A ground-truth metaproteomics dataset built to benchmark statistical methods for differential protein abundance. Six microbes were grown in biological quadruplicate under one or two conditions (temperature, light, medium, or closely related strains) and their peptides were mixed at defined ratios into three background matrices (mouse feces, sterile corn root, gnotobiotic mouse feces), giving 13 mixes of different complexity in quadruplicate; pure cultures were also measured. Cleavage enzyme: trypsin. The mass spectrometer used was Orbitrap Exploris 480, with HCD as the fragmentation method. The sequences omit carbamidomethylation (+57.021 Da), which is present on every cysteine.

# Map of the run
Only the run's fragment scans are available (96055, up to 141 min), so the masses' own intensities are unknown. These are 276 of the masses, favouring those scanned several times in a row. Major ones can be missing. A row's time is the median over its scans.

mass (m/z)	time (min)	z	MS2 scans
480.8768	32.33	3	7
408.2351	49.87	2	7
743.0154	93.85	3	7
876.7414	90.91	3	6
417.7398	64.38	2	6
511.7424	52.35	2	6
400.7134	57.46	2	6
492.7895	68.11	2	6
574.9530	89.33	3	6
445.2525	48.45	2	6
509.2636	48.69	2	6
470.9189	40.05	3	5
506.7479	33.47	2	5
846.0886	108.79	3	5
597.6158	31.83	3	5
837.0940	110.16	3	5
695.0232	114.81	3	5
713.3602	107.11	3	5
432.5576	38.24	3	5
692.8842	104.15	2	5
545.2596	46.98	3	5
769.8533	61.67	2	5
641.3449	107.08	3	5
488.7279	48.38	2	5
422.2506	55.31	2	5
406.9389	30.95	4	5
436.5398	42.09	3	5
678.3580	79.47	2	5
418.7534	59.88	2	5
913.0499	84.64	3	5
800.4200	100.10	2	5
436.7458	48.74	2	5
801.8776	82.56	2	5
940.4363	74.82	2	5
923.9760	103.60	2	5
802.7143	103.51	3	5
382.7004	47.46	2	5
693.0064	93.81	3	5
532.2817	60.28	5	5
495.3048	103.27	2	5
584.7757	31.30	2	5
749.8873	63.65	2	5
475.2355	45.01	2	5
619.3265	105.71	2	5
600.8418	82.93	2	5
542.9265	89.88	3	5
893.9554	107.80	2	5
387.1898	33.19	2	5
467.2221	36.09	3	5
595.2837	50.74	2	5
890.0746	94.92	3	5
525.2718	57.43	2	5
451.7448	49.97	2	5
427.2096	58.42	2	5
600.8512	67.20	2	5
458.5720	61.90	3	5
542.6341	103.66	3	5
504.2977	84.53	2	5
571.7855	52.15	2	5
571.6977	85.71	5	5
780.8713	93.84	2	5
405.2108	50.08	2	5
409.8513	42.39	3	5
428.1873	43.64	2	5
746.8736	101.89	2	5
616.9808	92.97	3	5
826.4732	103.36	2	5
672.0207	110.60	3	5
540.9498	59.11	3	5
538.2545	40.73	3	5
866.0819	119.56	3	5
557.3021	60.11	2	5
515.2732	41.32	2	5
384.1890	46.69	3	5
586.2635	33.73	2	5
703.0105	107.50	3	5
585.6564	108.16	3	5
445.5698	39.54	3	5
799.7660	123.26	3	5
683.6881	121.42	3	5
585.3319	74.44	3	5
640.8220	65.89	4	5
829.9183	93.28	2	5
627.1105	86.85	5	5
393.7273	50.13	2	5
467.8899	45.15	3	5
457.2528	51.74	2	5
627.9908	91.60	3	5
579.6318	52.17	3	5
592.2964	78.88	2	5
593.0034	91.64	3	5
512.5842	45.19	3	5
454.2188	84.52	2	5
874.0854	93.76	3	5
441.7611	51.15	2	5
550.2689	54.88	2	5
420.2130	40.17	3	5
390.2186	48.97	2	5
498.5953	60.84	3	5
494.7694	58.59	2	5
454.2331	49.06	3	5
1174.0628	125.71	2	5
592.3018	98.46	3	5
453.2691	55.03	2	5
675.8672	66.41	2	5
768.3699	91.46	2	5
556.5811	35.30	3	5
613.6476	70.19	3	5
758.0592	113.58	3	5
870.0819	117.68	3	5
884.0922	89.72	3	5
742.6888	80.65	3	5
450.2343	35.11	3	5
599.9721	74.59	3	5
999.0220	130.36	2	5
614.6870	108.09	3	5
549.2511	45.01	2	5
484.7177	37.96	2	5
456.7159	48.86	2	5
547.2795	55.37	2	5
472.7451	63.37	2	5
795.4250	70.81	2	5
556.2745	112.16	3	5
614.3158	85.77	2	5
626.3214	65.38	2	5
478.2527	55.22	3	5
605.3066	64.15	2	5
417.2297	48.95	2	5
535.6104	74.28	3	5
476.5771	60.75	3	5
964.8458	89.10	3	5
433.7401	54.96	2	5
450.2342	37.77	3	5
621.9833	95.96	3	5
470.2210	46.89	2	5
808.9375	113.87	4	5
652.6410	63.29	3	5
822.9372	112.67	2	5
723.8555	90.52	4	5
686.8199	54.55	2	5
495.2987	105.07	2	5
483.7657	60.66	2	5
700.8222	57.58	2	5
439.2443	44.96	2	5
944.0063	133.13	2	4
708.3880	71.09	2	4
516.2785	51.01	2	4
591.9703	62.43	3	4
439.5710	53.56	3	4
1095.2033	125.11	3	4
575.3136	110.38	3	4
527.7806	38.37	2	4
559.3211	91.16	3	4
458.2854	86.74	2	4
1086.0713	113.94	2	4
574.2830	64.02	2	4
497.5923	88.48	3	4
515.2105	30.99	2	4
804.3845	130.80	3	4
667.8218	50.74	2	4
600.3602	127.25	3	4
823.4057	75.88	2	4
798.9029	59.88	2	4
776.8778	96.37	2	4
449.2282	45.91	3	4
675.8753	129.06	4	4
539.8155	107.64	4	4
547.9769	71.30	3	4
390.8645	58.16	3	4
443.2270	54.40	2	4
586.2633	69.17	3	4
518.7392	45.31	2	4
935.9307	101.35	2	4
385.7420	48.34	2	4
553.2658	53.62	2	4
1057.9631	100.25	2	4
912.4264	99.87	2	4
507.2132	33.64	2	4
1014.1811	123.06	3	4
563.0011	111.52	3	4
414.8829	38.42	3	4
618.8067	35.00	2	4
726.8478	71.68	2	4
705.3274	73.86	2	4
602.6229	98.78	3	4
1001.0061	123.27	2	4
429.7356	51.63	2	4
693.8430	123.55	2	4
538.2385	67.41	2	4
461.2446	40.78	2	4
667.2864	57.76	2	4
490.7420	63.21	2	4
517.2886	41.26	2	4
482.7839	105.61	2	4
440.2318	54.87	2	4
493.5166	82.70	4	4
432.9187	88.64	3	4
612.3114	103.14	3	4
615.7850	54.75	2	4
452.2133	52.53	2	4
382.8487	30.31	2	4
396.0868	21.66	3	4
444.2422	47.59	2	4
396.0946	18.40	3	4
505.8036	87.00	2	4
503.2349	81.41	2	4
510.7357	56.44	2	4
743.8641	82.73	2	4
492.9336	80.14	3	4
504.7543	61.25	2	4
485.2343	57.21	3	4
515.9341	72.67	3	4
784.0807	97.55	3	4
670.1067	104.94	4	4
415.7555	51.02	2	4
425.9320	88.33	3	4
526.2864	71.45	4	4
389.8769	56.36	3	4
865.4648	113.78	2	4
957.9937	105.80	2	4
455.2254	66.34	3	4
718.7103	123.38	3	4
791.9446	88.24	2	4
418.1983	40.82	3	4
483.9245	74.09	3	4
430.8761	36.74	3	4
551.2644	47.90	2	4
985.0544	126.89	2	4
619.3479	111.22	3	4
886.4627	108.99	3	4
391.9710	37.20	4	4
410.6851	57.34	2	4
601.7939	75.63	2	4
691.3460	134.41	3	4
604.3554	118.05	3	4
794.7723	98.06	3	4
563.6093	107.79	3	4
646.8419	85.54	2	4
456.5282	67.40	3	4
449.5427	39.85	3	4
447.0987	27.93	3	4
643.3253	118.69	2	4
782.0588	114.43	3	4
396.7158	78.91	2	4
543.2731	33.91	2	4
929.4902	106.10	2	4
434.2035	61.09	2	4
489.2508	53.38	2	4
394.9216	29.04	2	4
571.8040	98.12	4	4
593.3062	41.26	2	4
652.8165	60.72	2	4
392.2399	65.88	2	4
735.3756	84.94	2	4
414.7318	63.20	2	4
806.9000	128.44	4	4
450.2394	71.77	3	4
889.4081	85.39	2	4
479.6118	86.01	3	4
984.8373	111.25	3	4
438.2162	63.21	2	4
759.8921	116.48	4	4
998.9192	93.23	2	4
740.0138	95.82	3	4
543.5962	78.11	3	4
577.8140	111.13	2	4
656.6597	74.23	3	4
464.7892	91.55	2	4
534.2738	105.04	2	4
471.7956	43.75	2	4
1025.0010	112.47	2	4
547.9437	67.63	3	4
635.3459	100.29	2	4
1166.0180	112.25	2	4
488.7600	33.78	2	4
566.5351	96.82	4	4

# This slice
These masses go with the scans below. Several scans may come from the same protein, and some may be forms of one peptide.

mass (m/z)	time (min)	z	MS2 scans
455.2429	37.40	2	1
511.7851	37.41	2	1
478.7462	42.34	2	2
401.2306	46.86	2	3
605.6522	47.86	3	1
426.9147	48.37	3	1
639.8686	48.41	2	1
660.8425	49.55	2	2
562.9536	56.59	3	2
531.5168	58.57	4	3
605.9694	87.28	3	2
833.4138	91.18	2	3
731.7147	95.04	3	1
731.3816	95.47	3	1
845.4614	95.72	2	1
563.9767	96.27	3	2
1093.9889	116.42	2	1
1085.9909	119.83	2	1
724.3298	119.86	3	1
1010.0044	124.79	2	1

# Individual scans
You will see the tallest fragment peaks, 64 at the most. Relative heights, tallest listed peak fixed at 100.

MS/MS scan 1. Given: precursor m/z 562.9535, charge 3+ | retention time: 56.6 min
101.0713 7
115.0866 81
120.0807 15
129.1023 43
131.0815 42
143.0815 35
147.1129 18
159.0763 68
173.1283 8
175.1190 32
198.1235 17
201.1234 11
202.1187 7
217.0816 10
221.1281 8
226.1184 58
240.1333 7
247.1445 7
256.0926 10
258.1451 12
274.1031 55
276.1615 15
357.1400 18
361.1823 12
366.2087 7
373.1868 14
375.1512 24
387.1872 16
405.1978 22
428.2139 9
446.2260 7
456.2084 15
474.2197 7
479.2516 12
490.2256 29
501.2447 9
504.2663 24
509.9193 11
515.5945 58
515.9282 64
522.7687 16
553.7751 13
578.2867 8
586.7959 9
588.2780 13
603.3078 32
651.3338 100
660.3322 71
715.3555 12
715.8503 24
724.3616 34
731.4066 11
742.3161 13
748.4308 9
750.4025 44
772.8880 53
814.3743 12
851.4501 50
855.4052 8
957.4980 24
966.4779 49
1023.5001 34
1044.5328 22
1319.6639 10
Peak assignments:
101.0713 imm. Q
115.0866 a2
120.0807 imm. F
143.0815 b2
175.1190 y1
198.1235 internal PQ-CO
226.1184 internal PQ
240.1333 b3
258.1451 internal EK
361.1823 y3
366.2087 y6++
373.1868 internal PQF
479.2516 y8++
490.2256 y4
501.2447 internal PQFQ
515.5945 y13+++
515.9282 y13+++ isotope
522.7687 y9++
578.2867 y10-NH3++
586.7959 y10++
588.2780 internal PQFQS
603.3078 y5
660.3322 y11++
715.3555 y12-H2O++
715.8503 y12-NH3++
724.3616 y12++
731.4066 y6
772.8880 y13++
957.4980 y8
1044.5328 y9
1319.6639 y11
Call: AAPQFQSPEKIEADR
Estimated confidence: firm, 99%
From: RNA polymerase sigma factor RpoD (rpoD, Q1MDT7, Rhizobium johnstonii)
Probably co-isolated: TGDTVFVEEK [z=2] - y1 147.1129, b2 159.0763, b3 274.1031, b4 375.1512, y3 405.1978, b5 474.2197, y4 504.2663, y5 651.3338, y6 750.4025, y7 851.4501, y8 966.4779, y9 1023.5001

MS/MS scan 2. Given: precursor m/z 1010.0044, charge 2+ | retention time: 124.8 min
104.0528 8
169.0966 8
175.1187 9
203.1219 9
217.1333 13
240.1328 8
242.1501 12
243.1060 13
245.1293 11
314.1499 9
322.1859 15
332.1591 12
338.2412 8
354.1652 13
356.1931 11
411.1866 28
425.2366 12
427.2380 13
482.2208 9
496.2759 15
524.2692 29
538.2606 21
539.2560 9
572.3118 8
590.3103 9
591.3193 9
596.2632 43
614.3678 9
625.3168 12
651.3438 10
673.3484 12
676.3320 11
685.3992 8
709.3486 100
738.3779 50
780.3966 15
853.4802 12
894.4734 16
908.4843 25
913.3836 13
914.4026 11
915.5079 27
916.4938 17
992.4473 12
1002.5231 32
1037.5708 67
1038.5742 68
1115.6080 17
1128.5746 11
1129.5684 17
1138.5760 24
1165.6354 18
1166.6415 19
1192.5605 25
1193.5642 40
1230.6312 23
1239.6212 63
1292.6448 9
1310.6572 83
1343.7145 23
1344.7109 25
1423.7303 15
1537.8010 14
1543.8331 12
Peak assignments:
175.1187 y1
322.1859 y2
354.1652 b3
356.1931 internal IQN
482.2208 b4
538.2606 y4
596.2632 b5
651.3438 y5
709.3486 b6
738.3779 y6
780.3966 b7
908.4843 y8
1138.5760 y10
1239.6212 y11
1292.6448 y12-H2O
1310.6572 y12
1423.7303 y13
1537.8010 y14
Call: [Gln->pyro-Glu]-QEIQNLATETGISISEFR
Estimated confidence: firm, 99%
From: RNA polymerase sigma factor RpoD (rpoD, Q1MDT7, Rhizobium johnstonii)

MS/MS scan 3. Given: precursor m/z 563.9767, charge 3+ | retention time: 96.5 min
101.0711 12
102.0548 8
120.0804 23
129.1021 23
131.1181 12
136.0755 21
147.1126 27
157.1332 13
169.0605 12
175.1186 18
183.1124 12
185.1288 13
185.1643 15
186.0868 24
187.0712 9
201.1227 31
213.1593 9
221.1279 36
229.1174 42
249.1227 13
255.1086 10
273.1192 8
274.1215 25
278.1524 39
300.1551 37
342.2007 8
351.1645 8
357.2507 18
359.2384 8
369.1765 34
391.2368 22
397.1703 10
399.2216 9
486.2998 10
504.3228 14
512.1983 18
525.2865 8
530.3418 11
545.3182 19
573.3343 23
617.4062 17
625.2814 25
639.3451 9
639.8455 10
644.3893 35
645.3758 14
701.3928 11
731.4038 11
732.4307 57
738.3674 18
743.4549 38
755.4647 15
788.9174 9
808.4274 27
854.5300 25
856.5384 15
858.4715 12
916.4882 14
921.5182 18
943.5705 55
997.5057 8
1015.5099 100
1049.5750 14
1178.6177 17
Peak assignments:
101.0711 imm. Q
102.0548 imm. E
136.0755 imm. Y
175.1186 y1
201.1227 a2
229.1174 b2
300.1551 b3
342.2007 internal LVE
399.2216 internal DALV
525.2865 y8++
530.3418 y4
639.3451 y10++
639.8455 y10++ isotope
645.3758 y5
731.4038 y12++
788.9174 y13++
808.4274 y6
921.5182 y7
1049.5750 y8
1178.6177 y9
Call: IDALVEQLYDINKR
Estimated confidence: firm, 99%
From: RNA polymerase sigma factor RpoD (rpoD, Q1MDT7, Rhizobium johnstonii)
Probably co-isolated: GQSLVVWAIR [z=2] - b2 186.0868, b3 273.1192, y3 359.2384, y4 545.3182, y5 644.3893, y6 743.4549, y7 856.5384, y8 943.5705

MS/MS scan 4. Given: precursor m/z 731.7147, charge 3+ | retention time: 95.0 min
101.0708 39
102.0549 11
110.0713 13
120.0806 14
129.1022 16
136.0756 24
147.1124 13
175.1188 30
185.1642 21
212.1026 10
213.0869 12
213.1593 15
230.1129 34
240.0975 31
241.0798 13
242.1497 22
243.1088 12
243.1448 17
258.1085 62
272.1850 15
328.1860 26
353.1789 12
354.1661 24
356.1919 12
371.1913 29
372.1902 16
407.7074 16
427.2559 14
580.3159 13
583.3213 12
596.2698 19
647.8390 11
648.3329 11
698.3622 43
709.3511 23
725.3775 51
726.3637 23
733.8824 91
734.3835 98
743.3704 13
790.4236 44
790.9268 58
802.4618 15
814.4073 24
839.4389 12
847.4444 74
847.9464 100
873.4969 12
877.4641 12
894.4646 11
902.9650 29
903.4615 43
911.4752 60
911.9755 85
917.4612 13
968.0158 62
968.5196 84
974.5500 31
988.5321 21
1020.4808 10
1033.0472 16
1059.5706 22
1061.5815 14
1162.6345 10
Peak assignments:
101.0708 a1
102.0549 imm. E
120.0806 imm. F
175.1188 y1
230.1129 a2
240.0975 b2-H2O
241.0798 b2-NH3
242.1497 internal IQ
243.1088 internal QN
258.1085 b2
353.1789 b3-H2O
354.1661 b3-NH3
356.1919 internal IQN
371.1913 b3
583.3213 y10++
596.2698 b5-NH3
647.8390 y11++
698.3622 y12++
709.3511 b6-NH3
725.3775 precursor-H2O+++
733.8824 y13++
734.3835 y13++ isotope
790.4236 y14++
790.9268 y14++ isotope
847.4444 y15++
847.9464 y15++ isotope
902.9650 y16-NH3++
903.4615 y16-NH3++ isotope
911.4752 y16++
911.9755 y16++ isotope
968.0158 y17++
968.5196 y17++ isotope
Call: QEIQNLATETGISISEFRR picked at isotope +1
Estimated confidence: firm, 99%
From: RNA polymerase sigma factor RpoD (rpoD, Q1MDT7, Rhizobium johnstonii)

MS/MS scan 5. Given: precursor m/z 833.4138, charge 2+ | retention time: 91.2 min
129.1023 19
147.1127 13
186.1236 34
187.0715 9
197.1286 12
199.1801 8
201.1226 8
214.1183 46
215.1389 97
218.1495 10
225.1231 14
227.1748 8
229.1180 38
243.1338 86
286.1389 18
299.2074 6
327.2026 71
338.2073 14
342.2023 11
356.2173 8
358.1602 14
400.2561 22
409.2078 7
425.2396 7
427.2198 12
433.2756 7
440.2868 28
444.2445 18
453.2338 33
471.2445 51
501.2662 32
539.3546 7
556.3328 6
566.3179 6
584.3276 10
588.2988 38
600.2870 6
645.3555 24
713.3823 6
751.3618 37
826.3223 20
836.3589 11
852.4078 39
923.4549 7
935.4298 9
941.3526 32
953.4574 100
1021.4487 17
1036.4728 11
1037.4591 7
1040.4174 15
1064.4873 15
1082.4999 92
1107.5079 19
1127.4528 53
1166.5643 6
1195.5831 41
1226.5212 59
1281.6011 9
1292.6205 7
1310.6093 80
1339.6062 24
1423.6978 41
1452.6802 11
Peak assignments:
129.1023 y1-H2O
147.1127 y1
199.1801 internal II-CO
201.1226 y2-NH3
215.1389 a2
218.1495 y2
225.1231 b2-H2O
227.1748 internal II
229.1180 internal ID
243.1338 b2
338.2073 b3-H2O
342.2023 internal IID
356.2173 b3
358.1602 internal DLE
427.2198 y4-NH3
444.2445 y4
453.2338 b4-H2O
471.2445 b4
501.2662 y5
556.3328 a5
566.3179 b5-H2O
584.3276 b5
588.2988 y6
751.3618 y7
852.4078 y8
953.4574 y9
1064.4873 y10-H2O
1082.4999 y10
1195.5831 y11
1310.6093 y12
1423.6978 y13
Call: EIIDLETTYSGPEAK
Estimated confidence: firm, 99%
From: RNA polymerase sigma factor RpoD (rpoD, Q1MDT7, Rhizobium johnstonii)

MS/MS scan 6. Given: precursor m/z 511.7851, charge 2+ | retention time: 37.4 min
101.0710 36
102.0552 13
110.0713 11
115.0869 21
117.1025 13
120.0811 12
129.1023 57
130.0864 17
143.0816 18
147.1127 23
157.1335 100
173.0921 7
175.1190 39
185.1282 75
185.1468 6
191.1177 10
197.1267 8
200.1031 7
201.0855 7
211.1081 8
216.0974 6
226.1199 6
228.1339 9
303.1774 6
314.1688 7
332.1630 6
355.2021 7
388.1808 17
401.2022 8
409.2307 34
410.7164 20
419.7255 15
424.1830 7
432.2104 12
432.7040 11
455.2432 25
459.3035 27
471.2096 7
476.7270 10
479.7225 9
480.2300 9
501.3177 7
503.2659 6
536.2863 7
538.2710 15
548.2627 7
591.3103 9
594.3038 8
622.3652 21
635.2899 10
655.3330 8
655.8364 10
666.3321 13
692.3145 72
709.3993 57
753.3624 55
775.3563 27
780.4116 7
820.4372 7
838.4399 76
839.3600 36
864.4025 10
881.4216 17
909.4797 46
Peak assignments:
102.0552 imm. E
157.1335 a2
173.0921 internal AE-CO
175.1190 y1
185.1282 b2
201.0855 internal AE
303.1774 y5-NH3++
314.1688 b3
355.2021 y6++
401.2022 b4
410.7164 y7-H2O++
419.7255 y7++
455.2432 y8++
459.3035 y4
503.2659 precursor-NH3++
622.3652 y5
709.3993 y6
820.4372 y7-H2O
838.4399 y7
909.4797 y8
Call: LAESYGVKR
Estimated confidence: firm, 99%
From: RNA polymerase sigma factor RpoD (rpoD, Q1MDT7, Rhizobium johnstonii)
Probably co-isolated: ALM[Oxidation]GSNMQR [z=2] - b3 332.1630, y4 548.2627, y5 635.2899, y6 692.3145

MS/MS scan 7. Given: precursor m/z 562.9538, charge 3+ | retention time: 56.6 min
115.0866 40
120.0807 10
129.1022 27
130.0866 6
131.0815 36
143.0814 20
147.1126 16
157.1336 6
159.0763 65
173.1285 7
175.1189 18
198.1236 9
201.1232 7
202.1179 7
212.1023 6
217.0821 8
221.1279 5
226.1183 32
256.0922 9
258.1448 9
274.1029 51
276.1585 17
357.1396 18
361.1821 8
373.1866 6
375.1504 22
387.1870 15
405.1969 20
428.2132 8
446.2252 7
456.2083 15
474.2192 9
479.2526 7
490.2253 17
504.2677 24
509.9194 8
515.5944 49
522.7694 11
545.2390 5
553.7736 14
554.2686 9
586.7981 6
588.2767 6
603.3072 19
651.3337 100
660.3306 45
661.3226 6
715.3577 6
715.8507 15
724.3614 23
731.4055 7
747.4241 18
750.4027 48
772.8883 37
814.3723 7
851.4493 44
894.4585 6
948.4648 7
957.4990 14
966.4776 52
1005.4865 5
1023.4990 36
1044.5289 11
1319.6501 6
The same precursor as scan 1 and at about the same time. Shared peaks include that scan's y9, y9++, y10++, y11, y11++, y12++, y13++ and y13+++.
Peak assignments:
115.0866 a2
120.0807 imm. F
143.0814 b2
175.1189 y1
361.1821 y3
373.1866 internal PQF
479.2526 y8++
490.2253 y4
515.5944 y13+++
522.7694 y9++
586.7981 y10++
588.2767 internal PQFQS
603.3072 y5
660.3306 y11++
715.3577 y12-H2O++
715.8507 y12-NH3++
724.3614 y12++
731.4055 y6
772.8883 y13++
957.4990 y8
1044.5289 y9
1319.6501 y11
Call: AAPQFQSPEKIEADR
Estimated confidence: firm, 99%
From: RNA polymerase sigma factor RpoD (rpoD, Q1MDT7, Rhizobium johnstonii)
Probably co-isolated: TGDTVFVEEK [z=2] - y1 147.1126, b2 159.0763, b3 274.1029, b4 375.1504, y3 405.1969, b5 474.2192, y4 504.2677, y5 651.3337, y6 750.4027, y7 851.4493, y8 966.4776, y9 1023.4990

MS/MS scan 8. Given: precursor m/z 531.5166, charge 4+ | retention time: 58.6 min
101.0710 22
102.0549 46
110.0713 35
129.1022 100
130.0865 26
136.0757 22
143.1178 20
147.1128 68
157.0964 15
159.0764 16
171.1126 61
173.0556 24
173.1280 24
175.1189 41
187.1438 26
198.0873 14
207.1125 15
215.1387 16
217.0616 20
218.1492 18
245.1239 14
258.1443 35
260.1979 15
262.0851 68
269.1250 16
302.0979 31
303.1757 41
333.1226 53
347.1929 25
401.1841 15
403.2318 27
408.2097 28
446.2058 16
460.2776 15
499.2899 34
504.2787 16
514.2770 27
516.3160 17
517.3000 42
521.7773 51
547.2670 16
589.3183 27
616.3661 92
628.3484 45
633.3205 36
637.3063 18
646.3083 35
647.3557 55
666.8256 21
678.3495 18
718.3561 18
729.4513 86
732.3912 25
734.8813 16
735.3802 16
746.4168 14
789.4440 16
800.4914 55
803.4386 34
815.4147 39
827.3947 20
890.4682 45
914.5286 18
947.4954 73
Peak assignments:
101.0710 a1
102.0549 imm. E
110.0713 imm. H
129.1022 y1-H2O
130.0865 y1-NH3
147.1128 y1
258.1443 y2-H2O
347.1929 y3
408.2097 y7++
460.2776 y4
547.2670 b9-NH3++
589.3183 y5
646.3083 b11-NH3++
678.3495 y12++
718.3561 y6
734.8813 y13++
735.3802 y13++ isotope
815.4147 y7
Call: QM[Oxidation]LHEIGREPTPEELAEK
Estimated confidence: good, 90%
From: RNA polymerase sigma factor RpoD (rpoD, Q1MDT7, Rhizobium johnstonii)
Probably co-isolated: M[Oxidation]NAIVEQLK [z=2] - y2 260.1979, b2 262.0851, b3 333.1226, b4 446.2058, y4 517.3000, y5 616.3661, y6 729.4513, y7 800.4914, y8 914.5286

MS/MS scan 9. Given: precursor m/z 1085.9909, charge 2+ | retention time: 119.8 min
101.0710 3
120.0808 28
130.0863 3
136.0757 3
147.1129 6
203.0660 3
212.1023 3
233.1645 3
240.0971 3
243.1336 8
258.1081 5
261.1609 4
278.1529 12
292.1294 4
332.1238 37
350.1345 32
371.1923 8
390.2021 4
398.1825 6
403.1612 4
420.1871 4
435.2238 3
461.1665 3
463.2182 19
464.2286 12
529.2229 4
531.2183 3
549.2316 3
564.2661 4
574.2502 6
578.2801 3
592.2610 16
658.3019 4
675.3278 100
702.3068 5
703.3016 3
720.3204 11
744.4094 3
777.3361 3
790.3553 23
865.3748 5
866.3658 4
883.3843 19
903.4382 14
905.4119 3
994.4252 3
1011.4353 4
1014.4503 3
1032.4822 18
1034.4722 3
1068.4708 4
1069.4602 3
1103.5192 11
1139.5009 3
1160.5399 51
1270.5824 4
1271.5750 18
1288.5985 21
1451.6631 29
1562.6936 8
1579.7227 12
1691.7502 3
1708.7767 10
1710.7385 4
Peak assignments:
101.0710 imm. Q
120.0808 imm. F
130.0863 y1-NH3
136.0757 imm. Y
147.1129 y1
203.0660 b2
212.1023 internal PN
233.1645 internal FL-CO
240.0971 internal EQ-H2O
243.1336 internal LE
258.1081 internal EQ
261.1609 internal FL
278.1529 y2
292.1294 internal QY
332.1238 b3-H2O
350.1345 b3
371.1923 internal LEQ
390.2021 internal FLE
398.1825 internal PNW
420.1871 internal QYQ
435.2238 a4
463.2182 b4
464.2286 y3
529.2229 internal PNWM
549.2316 internal EQYQ
564.2661 a5
574.2502 b5-H2O
578.2801 y4
592.2610 b5
658.3019 y5-NH3
675.3278 y5
702.3068 b6-H2O
720.3204 b6
790.3553 y6
865.3748 b7-H2O
883.3843 b7
903.4382 y7
1011.4353 b8
1032.4822 y8
1068.4708 b9
1103.5192 y9
1139.5009 b10
1160.5399 y10
1270.5824 y11-H2O
1271.5750 y11-NH3
1288.5985 y11
1451.6631 y12
1562.6936 y13-NH3
1579.7227 y13
1691.7502 y14-NH3
1708.7767 y14
Call: DSFLEQYQGAELDPNWMK
Estimated confidence: firm, 99%
From: RNA polymerase sigma factor RpoD (rpoD, Q1MDT7, Rhizobium johnstonii)

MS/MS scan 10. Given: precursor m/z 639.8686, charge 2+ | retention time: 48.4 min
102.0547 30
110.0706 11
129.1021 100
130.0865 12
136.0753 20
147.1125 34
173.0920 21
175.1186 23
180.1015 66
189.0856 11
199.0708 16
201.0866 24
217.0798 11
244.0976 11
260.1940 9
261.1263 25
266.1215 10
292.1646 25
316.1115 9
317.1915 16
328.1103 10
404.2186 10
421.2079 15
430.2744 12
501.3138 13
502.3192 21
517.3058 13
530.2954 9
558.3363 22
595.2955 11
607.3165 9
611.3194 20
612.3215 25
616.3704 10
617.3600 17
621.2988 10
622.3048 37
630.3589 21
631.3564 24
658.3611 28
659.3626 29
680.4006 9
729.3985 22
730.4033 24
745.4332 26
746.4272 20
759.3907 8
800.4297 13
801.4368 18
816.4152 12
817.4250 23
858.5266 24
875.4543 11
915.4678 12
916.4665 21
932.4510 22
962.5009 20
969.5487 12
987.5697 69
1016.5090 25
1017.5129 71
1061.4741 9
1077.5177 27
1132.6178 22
Peak assignments:
102.0547 imm. E
129.1021 y1-H2O
130.0865 y1-NH3
136.0753 imm. Y
147.1125 y1
260.1940 y2
292.1646 b2
421.2079 b3
502.3192 y4
558.3363 y9++
617.3600 y5
631.3564 precursor-NH3++
745.4332 y6
759.3907 b6-H2O
858.5266 y7
969.5487 y8-H2O
987.5697 y8
1132.6178 b9
Call: YKELKDELIK
Estimated confidence: firm, 99%
From: RNA polymerase sigma factor RpoD (rpoD, Q1MDT7, Rhizobium johnstonii)
Probably co-isolated: ESEDGEEALAAR [z=2] - y1 175.1186, b2 217.0798, y3 317.1915, y4 430.2744, y5 501.3138, y6 630.3589, y8 816.4152

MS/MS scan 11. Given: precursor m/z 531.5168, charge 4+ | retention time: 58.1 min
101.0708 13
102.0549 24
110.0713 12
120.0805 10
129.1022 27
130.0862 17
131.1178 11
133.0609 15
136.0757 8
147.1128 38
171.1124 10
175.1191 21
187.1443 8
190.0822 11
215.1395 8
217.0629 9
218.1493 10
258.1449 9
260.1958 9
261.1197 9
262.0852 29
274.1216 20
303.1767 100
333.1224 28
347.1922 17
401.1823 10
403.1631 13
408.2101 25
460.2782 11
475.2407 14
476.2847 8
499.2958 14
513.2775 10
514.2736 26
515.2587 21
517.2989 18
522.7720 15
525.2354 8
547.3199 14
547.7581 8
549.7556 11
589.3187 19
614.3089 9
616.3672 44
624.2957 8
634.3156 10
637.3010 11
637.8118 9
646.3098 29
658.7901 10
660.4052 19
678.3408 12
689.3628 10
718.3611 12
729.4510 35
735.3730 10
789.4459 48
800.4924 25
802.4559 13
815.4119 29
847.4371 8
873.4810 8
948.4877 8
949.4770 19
Same precursor as scan 8 and at about the same time. Shared peaks include that scan's y1, y3, y4, y5, y6, y7, y7++ and y12++.
Peak assignments:
101.0708 a1
102.0549 imm. E
110.0713 imm. H
129.1022 y1-H2O
130.0862 y1-NH3
147.1128 y1
258.1449 y2-H2O
347.1922 y3
408.2101 y7++
460.2782 y4
589.3187 y5
646.3098 b11-NH3++
678.3408 y12++
718.3611 y6
815.4119 y7
Call: QM[Oxidation]LHEIGREPTPEELAEK
Estimated confidence: good, 90%
From: RNA polymerase sigma factor RpoD (rpoD, Q1MDT7, Rhizobium johnstonii)
Probably co-isolated: M[Oxidation]NAIVEQLK [z=2] - y2 260.1958, b2 262.0852, b3 333.1224, y4 517.2989, y5 616.3672, y6 729.4510, y7 800.4924

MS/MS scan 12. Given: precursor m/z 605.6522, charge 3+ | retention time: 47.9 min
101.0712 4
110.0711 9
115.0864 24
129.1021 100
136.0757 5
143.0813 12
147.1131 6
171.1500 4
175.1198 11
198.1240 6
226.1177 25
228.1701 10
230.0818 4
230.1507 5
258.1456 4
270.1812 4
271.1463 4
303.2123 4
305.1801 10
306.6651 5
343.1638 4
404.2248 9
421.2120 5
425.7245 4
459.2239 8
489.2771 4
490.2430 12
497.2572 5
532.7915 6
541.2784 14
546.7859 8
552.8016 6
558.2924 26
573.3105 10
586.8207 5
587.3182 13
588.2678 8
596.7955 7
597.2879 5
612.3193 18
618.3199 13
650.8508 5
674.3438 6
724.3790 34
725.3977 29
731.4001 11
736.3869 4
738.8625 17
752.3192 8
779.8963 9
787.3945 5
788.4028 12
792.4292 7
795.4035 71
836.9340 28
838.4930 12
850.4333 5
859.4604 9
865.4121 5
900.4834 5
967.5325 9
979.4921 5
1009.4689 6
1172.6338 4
Compared with scan 7, the neutral mass is about 128.10 Da heavier. Shared peaks include scan 7's b2. Shifted by that mass: that scan's y1 to 303.2123 (y2 here), y3 to 489.2771 (y4 here), y4 to 618.3199 (y5 here), y5 to 731.4001 (y6 here), y9 to 1172.6338 (y10 here).
Peak assignments:
101.0712 imm. Q
115.0864 a2
129.1021 y1-H2O
143.0813 b2
147.1131 y1
303.2123 y2
489.2771 y4
497.2572 b5-H2O
558.2924 y14+++
586.8207 y10++
618.3199 y5
650.8508 y11++
724.3790 y12++
731.4001 y6
779.8963 y13-NH3++
788.4028 y13++
836.9340 y14++
1172.6338 y10
Call: AAPQFQSPEKIEADRK
Estimated confidence: firm, 99%
From: RNA polymerase sigma factor RpoD (rpoD, Q1MDT7, Rhizobium johnstonii)
Probably co-isolated: VKLENEHEIIAHTAGR [z=3] - y1 175.1198, b2 228.1701, y4 404.2248, y6 612.3193, y8 838.4930, y9 967.5325

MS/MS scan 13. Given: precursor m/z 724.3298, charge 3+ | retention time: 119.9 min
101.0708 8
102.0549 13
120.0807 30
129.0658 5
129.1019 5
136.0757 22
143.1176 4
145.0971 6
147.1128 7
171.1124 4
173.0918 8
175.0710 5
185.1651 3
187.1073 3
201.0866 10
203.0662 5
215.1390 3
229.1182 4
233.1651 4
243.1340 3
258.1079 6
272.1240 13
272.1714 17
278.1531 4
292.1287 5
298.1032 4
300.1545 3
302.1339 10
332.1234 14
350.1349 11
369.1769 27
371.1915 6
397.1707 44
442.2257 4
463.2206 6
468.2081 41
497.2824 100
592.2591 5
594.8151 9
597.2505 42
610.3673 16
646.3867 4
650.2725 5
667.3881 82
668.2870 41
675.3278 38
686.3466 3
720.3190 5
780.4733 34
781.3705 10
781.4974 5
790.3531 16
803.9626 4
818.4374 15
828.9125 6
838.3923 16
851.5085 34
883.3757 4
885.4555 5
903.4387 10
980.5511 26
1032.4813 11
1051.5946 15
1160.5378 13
Same neutral mass as scan 9, at another charge and at about the same time. Recurring here: scan 9's b7, y1, y2, y5, y6, y7, y8 and y10.
Peak assignments:
101.0708 imm. Q
102.0549 imm. E
120.0807 imm. F
129.1019 y1-H2O
136.0757 imm. Y
147.1128 y1
175.0710 a2
203.0662 b2
258.1079 internal GAE
278.1531 y2
332.1234 b3-H2O
350.1349 b3
371.1915 internal LEQ
463.2206 b4
592.2591 b5
675.3278 y5
720.3190 b6
790.3531 y6
883.3757 b7
903.4387 y7
1032.4813 y8
1160.5378 y10
Call: DSFLEQYQGAELDPNWMK
Estimated confidence: firm, 99%
From: RNA polymerase sigma factor RpoD (rpoD, Q1MDT7, Rhizobium johnstonii)

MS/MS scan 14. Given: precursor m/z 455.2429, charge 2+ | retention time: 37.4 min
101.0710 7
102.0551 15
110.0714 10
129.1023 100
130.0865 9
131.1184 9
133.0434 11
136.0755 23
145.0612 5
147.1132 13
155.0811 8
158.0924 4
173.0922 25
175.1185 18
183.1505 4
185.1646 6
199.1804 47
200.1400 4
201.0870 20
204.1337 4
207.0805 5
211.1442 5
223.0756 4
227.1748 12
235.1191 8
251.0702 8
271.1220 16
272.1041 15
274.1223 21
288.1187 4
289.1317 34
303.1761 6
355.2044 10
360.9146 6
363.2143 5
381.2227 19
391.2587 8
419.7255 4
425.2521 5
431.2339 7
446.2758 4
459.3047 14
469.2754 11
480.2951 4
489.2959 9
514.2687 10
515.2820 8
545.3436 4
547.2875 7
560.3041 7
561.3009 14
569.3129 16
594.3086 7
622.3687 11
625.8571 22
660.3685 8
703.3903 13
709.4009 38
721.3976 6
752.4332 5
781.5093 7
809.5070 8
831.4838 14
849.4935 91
Relative to scan 6, this peptide measures about 113.08 Da lighter. Shared peaks include that scan's y1, y4, y5, y6, y6++ and y7++. Shifted by that mass: that scan's b3 to 201.0870 (b2 here), b4 to 288.1187 (b3 here).
Peak assignments:
102.0551 imm. E
136.0755 imm. Y
158.0924 y1-NH3
173.0922 a2
175.1185 y1
201.0870 b2
288.1187 b3
303.1761 y5-NH3++
355.2044 y6++
419.7255 y7++
459.3047 y4
622.3687 y5
709.4009 y6
Call: AESYGVKR
Estimated confidence: firm, 98%
From: RNA polymerase sigma factor RpoD (rpoD, Q1MDT7, Rhizobium johnstonii)

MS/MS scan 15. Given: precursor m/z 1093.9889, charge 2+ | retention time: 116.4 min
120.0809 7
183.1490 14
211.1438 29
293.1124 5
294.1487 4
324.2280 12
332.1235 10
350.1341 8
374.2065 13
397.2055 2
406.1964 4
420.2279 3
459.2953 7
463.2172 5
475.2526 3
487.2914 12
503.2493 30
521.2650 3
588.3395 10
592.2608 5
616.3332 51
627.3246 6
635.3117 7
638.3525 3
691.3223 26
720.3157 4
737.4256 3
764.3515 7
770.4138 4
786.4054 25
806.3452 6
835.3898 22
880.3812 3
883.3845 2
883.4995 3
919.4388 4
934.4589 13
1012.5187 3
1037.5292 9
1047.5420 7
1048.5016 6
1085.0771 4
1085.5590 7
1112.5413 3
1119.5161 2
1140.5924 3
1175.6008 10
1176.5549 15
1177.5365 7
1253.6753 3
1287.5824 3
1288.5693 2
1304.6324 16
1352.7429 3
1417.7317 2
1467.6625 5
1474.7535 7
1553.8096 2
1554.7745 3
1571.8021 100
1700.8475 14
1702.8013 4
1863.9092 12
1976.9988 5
Compared with scan 13, the neutral mass is about 16.00 Da heavier. The peaks in common include that scan's b3, b4, b5, b6 and b7. Shifted by that mass: scan 13's y2 to 294.1487, y5 to 691.3223, y6 to 806.3452, y7 to 919.4388, y10 to 1176.5549.
Peak assignments:
120.0809 imm. F
294.1487 y2
332.1235 b3-H2O
350.1341 b3
463.2172 b4
592.2608 b5
627.3246 y5-CH4SO
691.3223 y5
720.3157 b6
806.3452 y6
883.3845 b7
919.4388 y7
1112.5413 y10-CH4SO
1119.5161 y9
1176.5549 y10
1287.5824 y11-NH3
1467.6625 y12
Call: DSFLEQYQGAELDPNWM[Oxidation]K
Estimated confidence: firm, 99%
From: RNA polymerase sigma factor RpoD (rpoD, Q1MDT7, Rhizobium johnstonii)
Probably co-isolated: IPIYEPGLEQLVAENTSTGR [z=2] - b2 211.1438, b3 324.2280, b4 487.2914, y5 521.2650, b5 616.3332, y6 635.3117, y7 764.3515, b7 770.4138, y8 835.3898, y9 934.4589, y10 1047.5420, b10 1140.5924, y11 1175.6008, b11 1253.6753, b12 1352.7429, y13 1417.7317, y14 1474.7535, y15 1571.8021, y16 1700.8475, y17 1863.9092, y18 1976.9988

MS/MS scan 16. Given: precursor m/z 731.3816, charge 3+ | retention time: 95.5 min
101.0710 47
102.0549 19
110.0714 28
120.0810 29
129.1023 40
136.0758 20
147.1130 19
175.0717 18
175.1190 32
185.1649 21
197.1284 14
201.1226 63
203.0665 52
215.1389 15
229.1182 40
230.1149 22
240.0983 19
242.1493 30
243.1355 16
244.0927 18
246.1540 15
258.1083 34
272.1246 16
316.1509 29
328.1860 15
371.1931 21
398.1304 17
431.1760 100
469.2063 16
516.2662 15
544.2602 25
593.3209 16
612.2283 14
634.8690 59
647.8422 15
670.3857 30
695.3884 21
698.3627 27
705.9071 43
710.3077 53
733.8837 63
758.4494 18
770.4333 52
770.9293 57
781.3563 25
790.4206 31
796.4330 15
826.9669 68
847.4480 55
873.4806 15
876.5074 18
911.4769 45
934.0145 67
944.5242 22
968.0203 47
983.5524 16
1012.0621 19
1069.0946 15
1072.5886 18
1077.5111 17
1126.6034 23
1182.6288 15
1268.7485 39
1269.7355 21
Peak assignments:
101.0710 a1
102.0549 imm. E
120.0810 imm. F
175.1190 y1
230.1149 a2
240.0983 b2-H2O
258.1083 b2
371.1931 b3
647.8422 y11++
698.3627 y12++
733.8837 y13++
790.4206 y14++
847.4480 y15++
911.4769 y16++
968.0203 y17++
Call: QEIQNLATETGISISEFRR
Estimated confidence: good, 90%
From: RNA polymerase sigma factor RpoD (rpoD, Q1MDT7, Rhizobium johnstonii)

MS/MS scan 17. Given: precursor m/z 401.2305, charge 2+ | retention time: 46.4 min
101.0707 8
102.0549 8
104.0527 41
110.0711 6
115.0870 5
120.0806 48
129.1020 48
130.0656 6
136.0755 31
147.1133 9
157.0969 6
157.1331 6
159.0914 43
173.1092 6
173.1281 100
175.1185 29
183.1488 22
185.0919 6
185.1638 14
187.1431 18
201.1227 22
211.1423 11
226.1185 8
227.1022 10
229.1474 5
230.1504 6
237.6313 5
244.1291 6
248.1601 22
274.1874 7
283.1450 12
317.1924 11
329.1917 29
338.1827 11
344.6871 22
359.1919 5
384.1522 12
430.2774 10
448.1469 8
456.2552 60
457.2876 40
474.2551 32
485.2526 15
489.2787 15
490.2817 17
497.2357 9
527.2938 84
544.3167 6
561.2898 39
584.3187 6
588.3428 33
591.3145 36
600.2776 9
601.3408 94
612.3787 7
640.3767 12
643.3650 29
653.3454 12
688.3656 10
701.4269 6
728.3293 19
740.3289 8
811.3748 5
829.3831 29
Peak assignments:
173.1281 a2
175.1185 y1
201.1227 b2
230.1504 a3
317.1924 y3
430.2774 y4
527.2938 y5-NH3
544.3167 y5
584.3187 y6-NH3
601.3408 y6
Call: SIGNLAAR
Estimated confidence: firm, 99%
From: RNA polymerase sigma factor RpoD (rpoD, Q1MDT7, Rhizobium johnstonii)
Probably co-isolated: RALDAISPETK [z=3] - y1 147.1133, y2 248.1601, b4 456.2552, y4 474.2551, y5 561.2898, b6 640.3767

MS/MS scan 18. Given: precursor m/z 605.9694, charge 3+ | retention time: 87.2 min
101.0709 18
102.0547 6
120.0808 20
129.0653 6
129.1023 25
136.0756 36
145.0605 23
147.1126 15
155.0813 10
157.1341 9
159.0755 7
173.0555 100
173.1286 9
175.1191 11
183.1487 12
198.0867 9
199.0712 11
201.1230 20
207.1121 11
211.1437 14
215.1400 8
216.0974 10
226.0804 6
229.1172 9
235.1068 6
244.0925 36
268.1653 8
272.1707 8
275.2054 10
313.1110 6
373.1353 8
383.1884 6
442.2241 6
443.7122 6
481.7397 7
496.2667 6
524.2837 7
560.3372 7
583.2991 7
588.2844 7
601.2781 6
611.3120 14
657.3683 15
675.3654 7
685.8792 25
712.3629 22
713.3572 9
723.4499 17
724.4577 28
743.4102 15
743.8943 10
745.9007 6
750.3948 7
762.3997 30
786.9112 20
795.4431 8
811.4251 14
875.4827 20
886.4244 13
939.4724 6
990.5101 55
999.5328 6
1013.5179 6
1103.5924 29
Peak assignments:
101.0709 internal GA-CO
129.0653 internal GA
129.1023 y1-H2O
145.0605 a2
147.1126 y1
155.0813 internal GP
159.0755 internal AS
173.0555 b2
173.1286 internal LS-CO
183.1487 internal PL-CO
201.1230 internal LS
211.1437 internal PL
216.0974 a3
226.0804 b3-H2O
229.1172 internal LD
244.0925 b3
268.1653 internal GPL
275.2054 y2
313.1110 b4-H2O
560.3372 y5
657.3683 y12++
675.3654 y6
685.8792 y13++
762.3997 y7
786.9112 y15++
875.4827 y8
990.5101 y9
1103.5924 y10
Call: DGASDGPLLDLSDDAVKK
Estimated confidence: firm, 99%
From: RNA polymerase sigma factor RpoD (rpoD, Q1MDT7, Rhizobium johnstonii)

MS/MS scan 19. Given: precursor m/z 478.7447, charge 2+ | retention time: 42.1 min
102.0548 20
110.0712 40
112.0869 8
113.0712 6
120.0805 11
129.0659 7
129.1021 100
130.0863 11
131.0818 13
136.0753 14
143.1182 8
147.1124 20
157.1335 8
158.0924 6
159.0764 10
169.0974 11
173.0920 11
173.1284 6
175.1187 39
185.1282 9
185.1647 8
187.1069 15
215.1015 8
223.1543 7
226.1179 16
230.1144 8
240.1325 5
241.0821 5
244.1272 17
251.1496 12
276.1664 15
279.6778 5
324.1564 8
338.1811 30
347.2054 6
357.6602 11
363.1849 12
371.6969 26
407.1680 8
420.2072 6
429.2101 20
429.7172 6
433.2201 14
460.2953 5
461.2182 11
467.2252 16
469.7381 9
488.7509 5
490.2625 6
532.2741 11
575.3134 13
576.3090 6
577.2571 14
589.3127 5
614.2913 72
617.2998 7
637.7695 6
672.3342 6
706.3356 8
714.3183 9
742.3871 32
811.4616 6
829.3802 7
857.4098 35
Peak assignments:
102.0548 imm. E
112.0869 imm. R-NH3
120.0805 imm. F
136.0753 imm. Y
158.0924 y1-NH3
175.1187 y1
187.1069 a2
215.1015 b2
338.1811 y2
363.1849 y5-NH3++
371.6969 y5++
420.2072 y6-H2O++
429.2101 y6++
467.2252 y3
469.7381 precursor-H2O++
490.2625 b4
614.2913 y4
742.3871 y5
857.4098 y6
Call: VDKFEYR
Estimated confidence: firm, 99%
From: RNA polymerase sigma factor RpoD (rpoD, Q1MDT7, Rhizobium johnstonii)

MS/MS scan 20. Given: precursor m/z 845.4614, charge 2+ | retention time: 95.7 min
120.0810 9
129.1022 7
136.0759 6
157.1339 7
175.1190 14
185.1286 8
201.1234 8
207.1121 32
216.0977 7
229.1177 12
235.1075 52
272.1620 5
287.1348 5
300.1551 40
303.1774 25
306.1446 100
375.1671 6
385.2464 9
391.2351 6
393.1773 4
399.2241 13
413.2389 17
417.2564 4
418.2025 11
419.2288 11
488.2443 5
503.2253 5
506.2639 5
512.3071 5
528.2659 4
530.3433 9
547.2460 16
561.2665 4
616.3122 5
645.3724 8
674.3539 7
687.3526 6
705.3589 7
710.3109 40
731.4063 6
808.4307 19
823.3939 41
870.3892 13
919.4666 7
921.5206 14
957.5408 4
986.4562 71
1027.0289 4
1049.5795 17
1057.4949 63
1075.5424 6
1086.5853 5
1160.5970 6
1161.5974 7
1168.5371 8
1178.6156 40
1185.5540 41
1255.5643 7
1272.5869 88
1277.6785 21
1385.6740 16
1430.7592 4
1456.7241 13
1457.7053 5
The same neutral mass as scan 3, at another charge. Shared peaks include that scan's y1, y4, y5, y6, y7, y8, y9 and y12++.
Peak assignments:
136.0759 imm. Y
175.1190 y1
201.1234 a2
229.1177 b2
272.1620 a3
300.1551 b3
385.2464 a4
399.2241 internal DALV
413.2389 b4
417.2564 y3
512.3071 b5
530.3433 y4
645.3724 y5
731.4063 y12++
808.4307 y6
921.5206 y7
1049.5795 y8
1161.5974 y9-NH3
1178.6156 y9
1277.6785 y10
Call: IDALVEQLYDINKR
Estimated confidence: firm, 99%
From: RNA polymerase sigma factor RpoD (rpoD, Q1MDT7, Rhizobium johnstonii)
Probably co-isolated: SFALSQAYLYEDGAR [z=2] - b2 235.1075, y3 303.1774, b3 306.1446, y4 418.2025, b4 419.2288, b5 506.2639, y5 547.2460, b7 705.3589, y6 710.3109, y7 823.3939, y8 986.4562, y9 1057.4949, y10 1185.5540, y11 1272.5869, y12 1385.6740

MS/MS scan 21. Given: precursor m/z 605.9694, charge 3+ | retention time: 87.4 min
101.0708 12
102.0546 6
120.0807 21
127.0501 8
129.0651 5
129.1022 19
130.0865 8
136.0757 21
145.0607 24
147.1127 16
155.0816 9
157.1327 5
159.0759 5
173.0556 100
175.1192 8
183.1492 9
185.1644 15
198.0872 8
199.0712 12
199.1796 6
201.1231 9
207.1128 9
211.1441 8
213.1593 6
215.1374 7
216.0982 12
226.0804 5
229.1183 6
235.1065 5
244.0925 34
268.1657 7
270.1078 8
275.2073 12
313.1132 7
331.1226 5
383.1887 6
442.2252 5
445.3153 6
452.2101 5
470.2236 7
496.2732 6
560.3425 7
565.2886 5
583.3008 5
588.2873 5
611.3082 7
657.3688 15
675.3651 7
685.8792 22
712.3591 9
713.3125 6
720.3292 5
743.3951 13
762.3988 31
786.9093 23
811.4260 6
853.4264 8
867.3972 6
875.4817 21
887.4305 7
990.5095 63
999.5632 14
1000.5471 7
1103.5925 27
The same precursor as scan 18 and at about the same time. Shared peaks include scan 18's y6, y7, y8, y9, y10, y12++, y13++ and y15++.
Peak assignments:
101.0708 internal GA-CO
129.0651 internal GA
129.1022 y1-H2O
130.0865 y1-NH3
145.0607 a2
147.1127 y1
155.0816 internal GP
159.0759 internal AS
173.0556 b2
183.1492 internal PL-CO
201.1231 internal LS
211.1441 internal PL
216.0982 a3
226.0804 b3-H2O
229.1183 internal LD
244.0925 b3
268.1657 internal GPL
270.1078 internal DGP
275.2073 y2
313.1132 b4-H2O
331.1226 b4
445.3153 y4
560.3425 y5
657.3688 y12++
675.3651 y6
685.8792 y13++
713.3125 b8
743.3951 y14++
762.3988 y7
786.9093 y15++
875.4817 y8
990.5095 y9
1103.5925 y10
Call: DGASDGPLLDLSDDAVKK
Estimated confidence: firm, 99%
From: RNA polymerase sigma factor RpoD (rpoD, Q1MDT7, Rhizobium johnstonii)

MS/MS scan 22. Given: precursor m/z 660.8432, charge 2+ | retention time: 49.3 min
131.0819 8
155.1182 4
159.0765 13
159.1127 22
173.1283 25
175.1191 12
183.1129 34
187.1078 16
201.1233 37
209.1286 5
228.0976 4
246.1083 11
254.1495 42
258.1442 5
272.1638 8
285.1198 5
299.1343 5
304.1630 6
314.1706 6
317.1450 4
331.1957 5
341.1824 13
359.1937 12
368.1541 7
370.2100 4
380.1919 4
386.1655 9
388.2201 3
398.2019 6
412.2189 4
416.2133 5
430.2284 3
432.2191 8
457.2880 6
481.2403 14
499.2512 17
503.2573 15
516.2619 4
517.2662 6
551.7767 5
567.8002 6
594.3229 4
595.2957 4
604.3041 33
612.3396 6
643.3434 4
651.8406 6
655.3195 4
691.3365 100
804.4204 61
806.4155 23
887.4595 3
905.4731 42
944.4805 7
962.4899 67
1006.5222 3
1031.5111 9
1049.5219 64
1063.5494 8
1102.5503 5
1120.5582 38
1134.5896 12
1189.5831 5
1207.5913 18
Peak assignments:
131.0819 internal SA-CO
159.0765 internal SA
173.1283 a2
175.1191 y1
183.1129 b2-H2O
201.1233 b2
228.0976 internal SAS-H2O
246.1083 internal SAS
254.1495 b3-H2O
272.1638 b3
304.1630 y2
317.1450 internal ASGT
331.1957 a4
341.1824 b4-H2O
359.1937 b4
388.2201 a5
398.2019 b5-H2O
416.2133 b5
432.2191 y3
499.2512 b6-H2O
503.2573 y4
516.2619 y10-H2O++
517.2662 b6
551.7767 y11-H2O++
595.2957 y12-H2O++
604.3041 y5
612.3396 b7-H2O
651.8406 precursor-H2O++
691.3365 y6
804.4204 y7
887.4595 y8-H2O
905.4731 y8
944.4805 y9-H2O
962.4899 y9
1031.5111 y10-H2O
1049.5219 y10
1102.5503 y11-H2O
1120.5582 y11
1189.5831 y12-H2O
1207.5913 y12
Call: LSASGTLSTAQER
Estimated confidence: firm, 99%
From: RNA polymerase sigma factor RpoD (rpoD, Q1MDT7, Rhizobium johnstonii)
Probably co-isolated: SVAGTVFSDGKPR [z=2] - b2 187.1078, b3 258.1442, y4 457.2880, y7 806.4155, y10 1063.5494, y11 1134.5896

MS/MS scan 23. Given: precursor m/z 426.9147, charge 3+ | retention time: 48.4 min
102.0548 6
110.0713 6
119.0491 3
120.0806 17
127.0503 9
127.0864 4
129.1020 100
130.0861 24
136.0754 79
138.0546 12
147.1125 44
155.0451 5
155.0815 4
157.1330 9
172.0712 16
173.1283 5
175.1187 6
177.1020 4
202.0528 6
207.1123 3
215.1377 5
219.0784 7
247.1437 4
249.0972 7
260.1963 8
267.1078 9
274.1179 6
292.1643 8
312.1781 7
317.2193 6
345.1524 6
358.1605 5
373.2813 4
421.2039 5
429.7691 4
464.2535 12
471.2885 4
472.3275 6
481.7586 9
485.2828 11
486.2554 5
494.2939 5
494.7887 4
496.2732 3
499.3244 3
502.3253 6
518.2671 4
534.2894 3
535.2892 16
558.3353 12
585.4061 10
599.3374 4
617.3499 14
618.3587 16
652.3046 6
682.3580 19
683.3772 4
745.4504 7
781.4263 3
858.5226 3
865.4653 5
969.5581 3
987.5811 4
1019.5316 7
The same neutral mass as scan 10, at another charge and at about the same time. Shared peaks include scan 10's y1, y2, y4, y5, y6, y7, y8 and y9++.
Peak assignments:
102.0548 imm. E
129.1020 y1-H2O
130.0861 y1-NH3
136.0754 imm. Y
147.1125 y1
260.1963 y2
292.1643 b2
358.1605 internal DEL
373.2813 y3
421.2039 b3
429.7691 y7++
485.2828 y8-H2O++
486.2554 internal ELKD
494.2939 y8++
499.3244 internal KELK
502.3253 y4
534.2894 b4
558.3353 y9++
599.3374 y5-H2O
617.3499 y5
745.4504 y6
858.5226 y7
969.5581 y8-H2O
987.5811 y8
1019.5316 b8
Call: YKELKDELIK
Estimated confidence: firm, 99%
From: RNA polymerase sigma factor RpoD (rpoD, Q1MDT7, Rhizobium johnstonii)
Probably co-isolated: GNFAM[Oxidation]GIK [z=2] - b2 172.0712, y3 317.2193, y4 464.2535, y5 535.2892, y6 682.3580

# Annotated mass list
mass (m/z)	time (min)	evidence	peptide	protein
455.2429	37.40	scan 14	AESYGVKR	rpoD
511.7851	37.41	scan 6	LAESYGVKR	rpoD
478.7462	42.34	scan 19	VDKFEYR	rpoD
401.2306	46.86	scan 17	SIGNLAAR	rpoD
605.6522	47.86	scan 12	AAPQFQSPEKIEADRK	rpoD
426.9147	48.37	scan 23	YKELKDELIK	rpoD
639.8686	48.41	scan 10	YKELKDELIK	rpoD
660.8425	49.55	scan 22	LSASGTLSTAQER	rpoD
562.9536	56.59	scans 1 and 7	AAPQFQSPEKIEADR	rpoD
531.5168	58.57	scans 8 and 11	QM[Oxidation]LHEIGREPTPEELAEK	rpoD
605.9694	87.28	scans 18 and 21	DGASDGPLLDLSDDAVKK	rpoD
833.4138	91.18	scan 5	EIIDLETTYSGPEAK	rpoD
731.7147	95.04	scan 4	QEIQNLATETGISISEFRR picked at isotope +1	rpoD
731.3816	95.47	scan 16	QEIQNLATETGISISEFRR	rpoD
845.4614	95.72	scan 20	IDALVEQLYDINKR	rpoD
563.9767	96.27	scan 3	IDALVEQLYDINKR	rpoD
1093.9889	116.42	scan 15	DSFLEQYQGAELDPNWM[Oxidation]K	rpoD
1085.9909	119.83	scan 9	DSFLEQYQGAELDPNWMK	rpoD
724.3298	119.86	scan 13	DSFLEQYQGAELDPNWMK	rpoD
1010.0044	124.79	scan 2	[Gln->pyro-Glu]-QEIQNLATETGISISEFR	rpoD

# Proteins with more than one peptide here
- Scans 1, 2, 3, 4, 5, 6, 7, 8, 9, 10, 11, 12, 13, 14, 15, 16, 17, 18, 19, 20, 21, 22 and 23: 15 peptides of RNA polymerase sigma factor RpoD (rpoD, Q1MDT7, Rhizobium johnstonii). These scans cover residues 16-33, 194-224, 303-315, 317-326, 338-351, 362-396, 414-432, 488-494 and 541-558 of its 685 residues.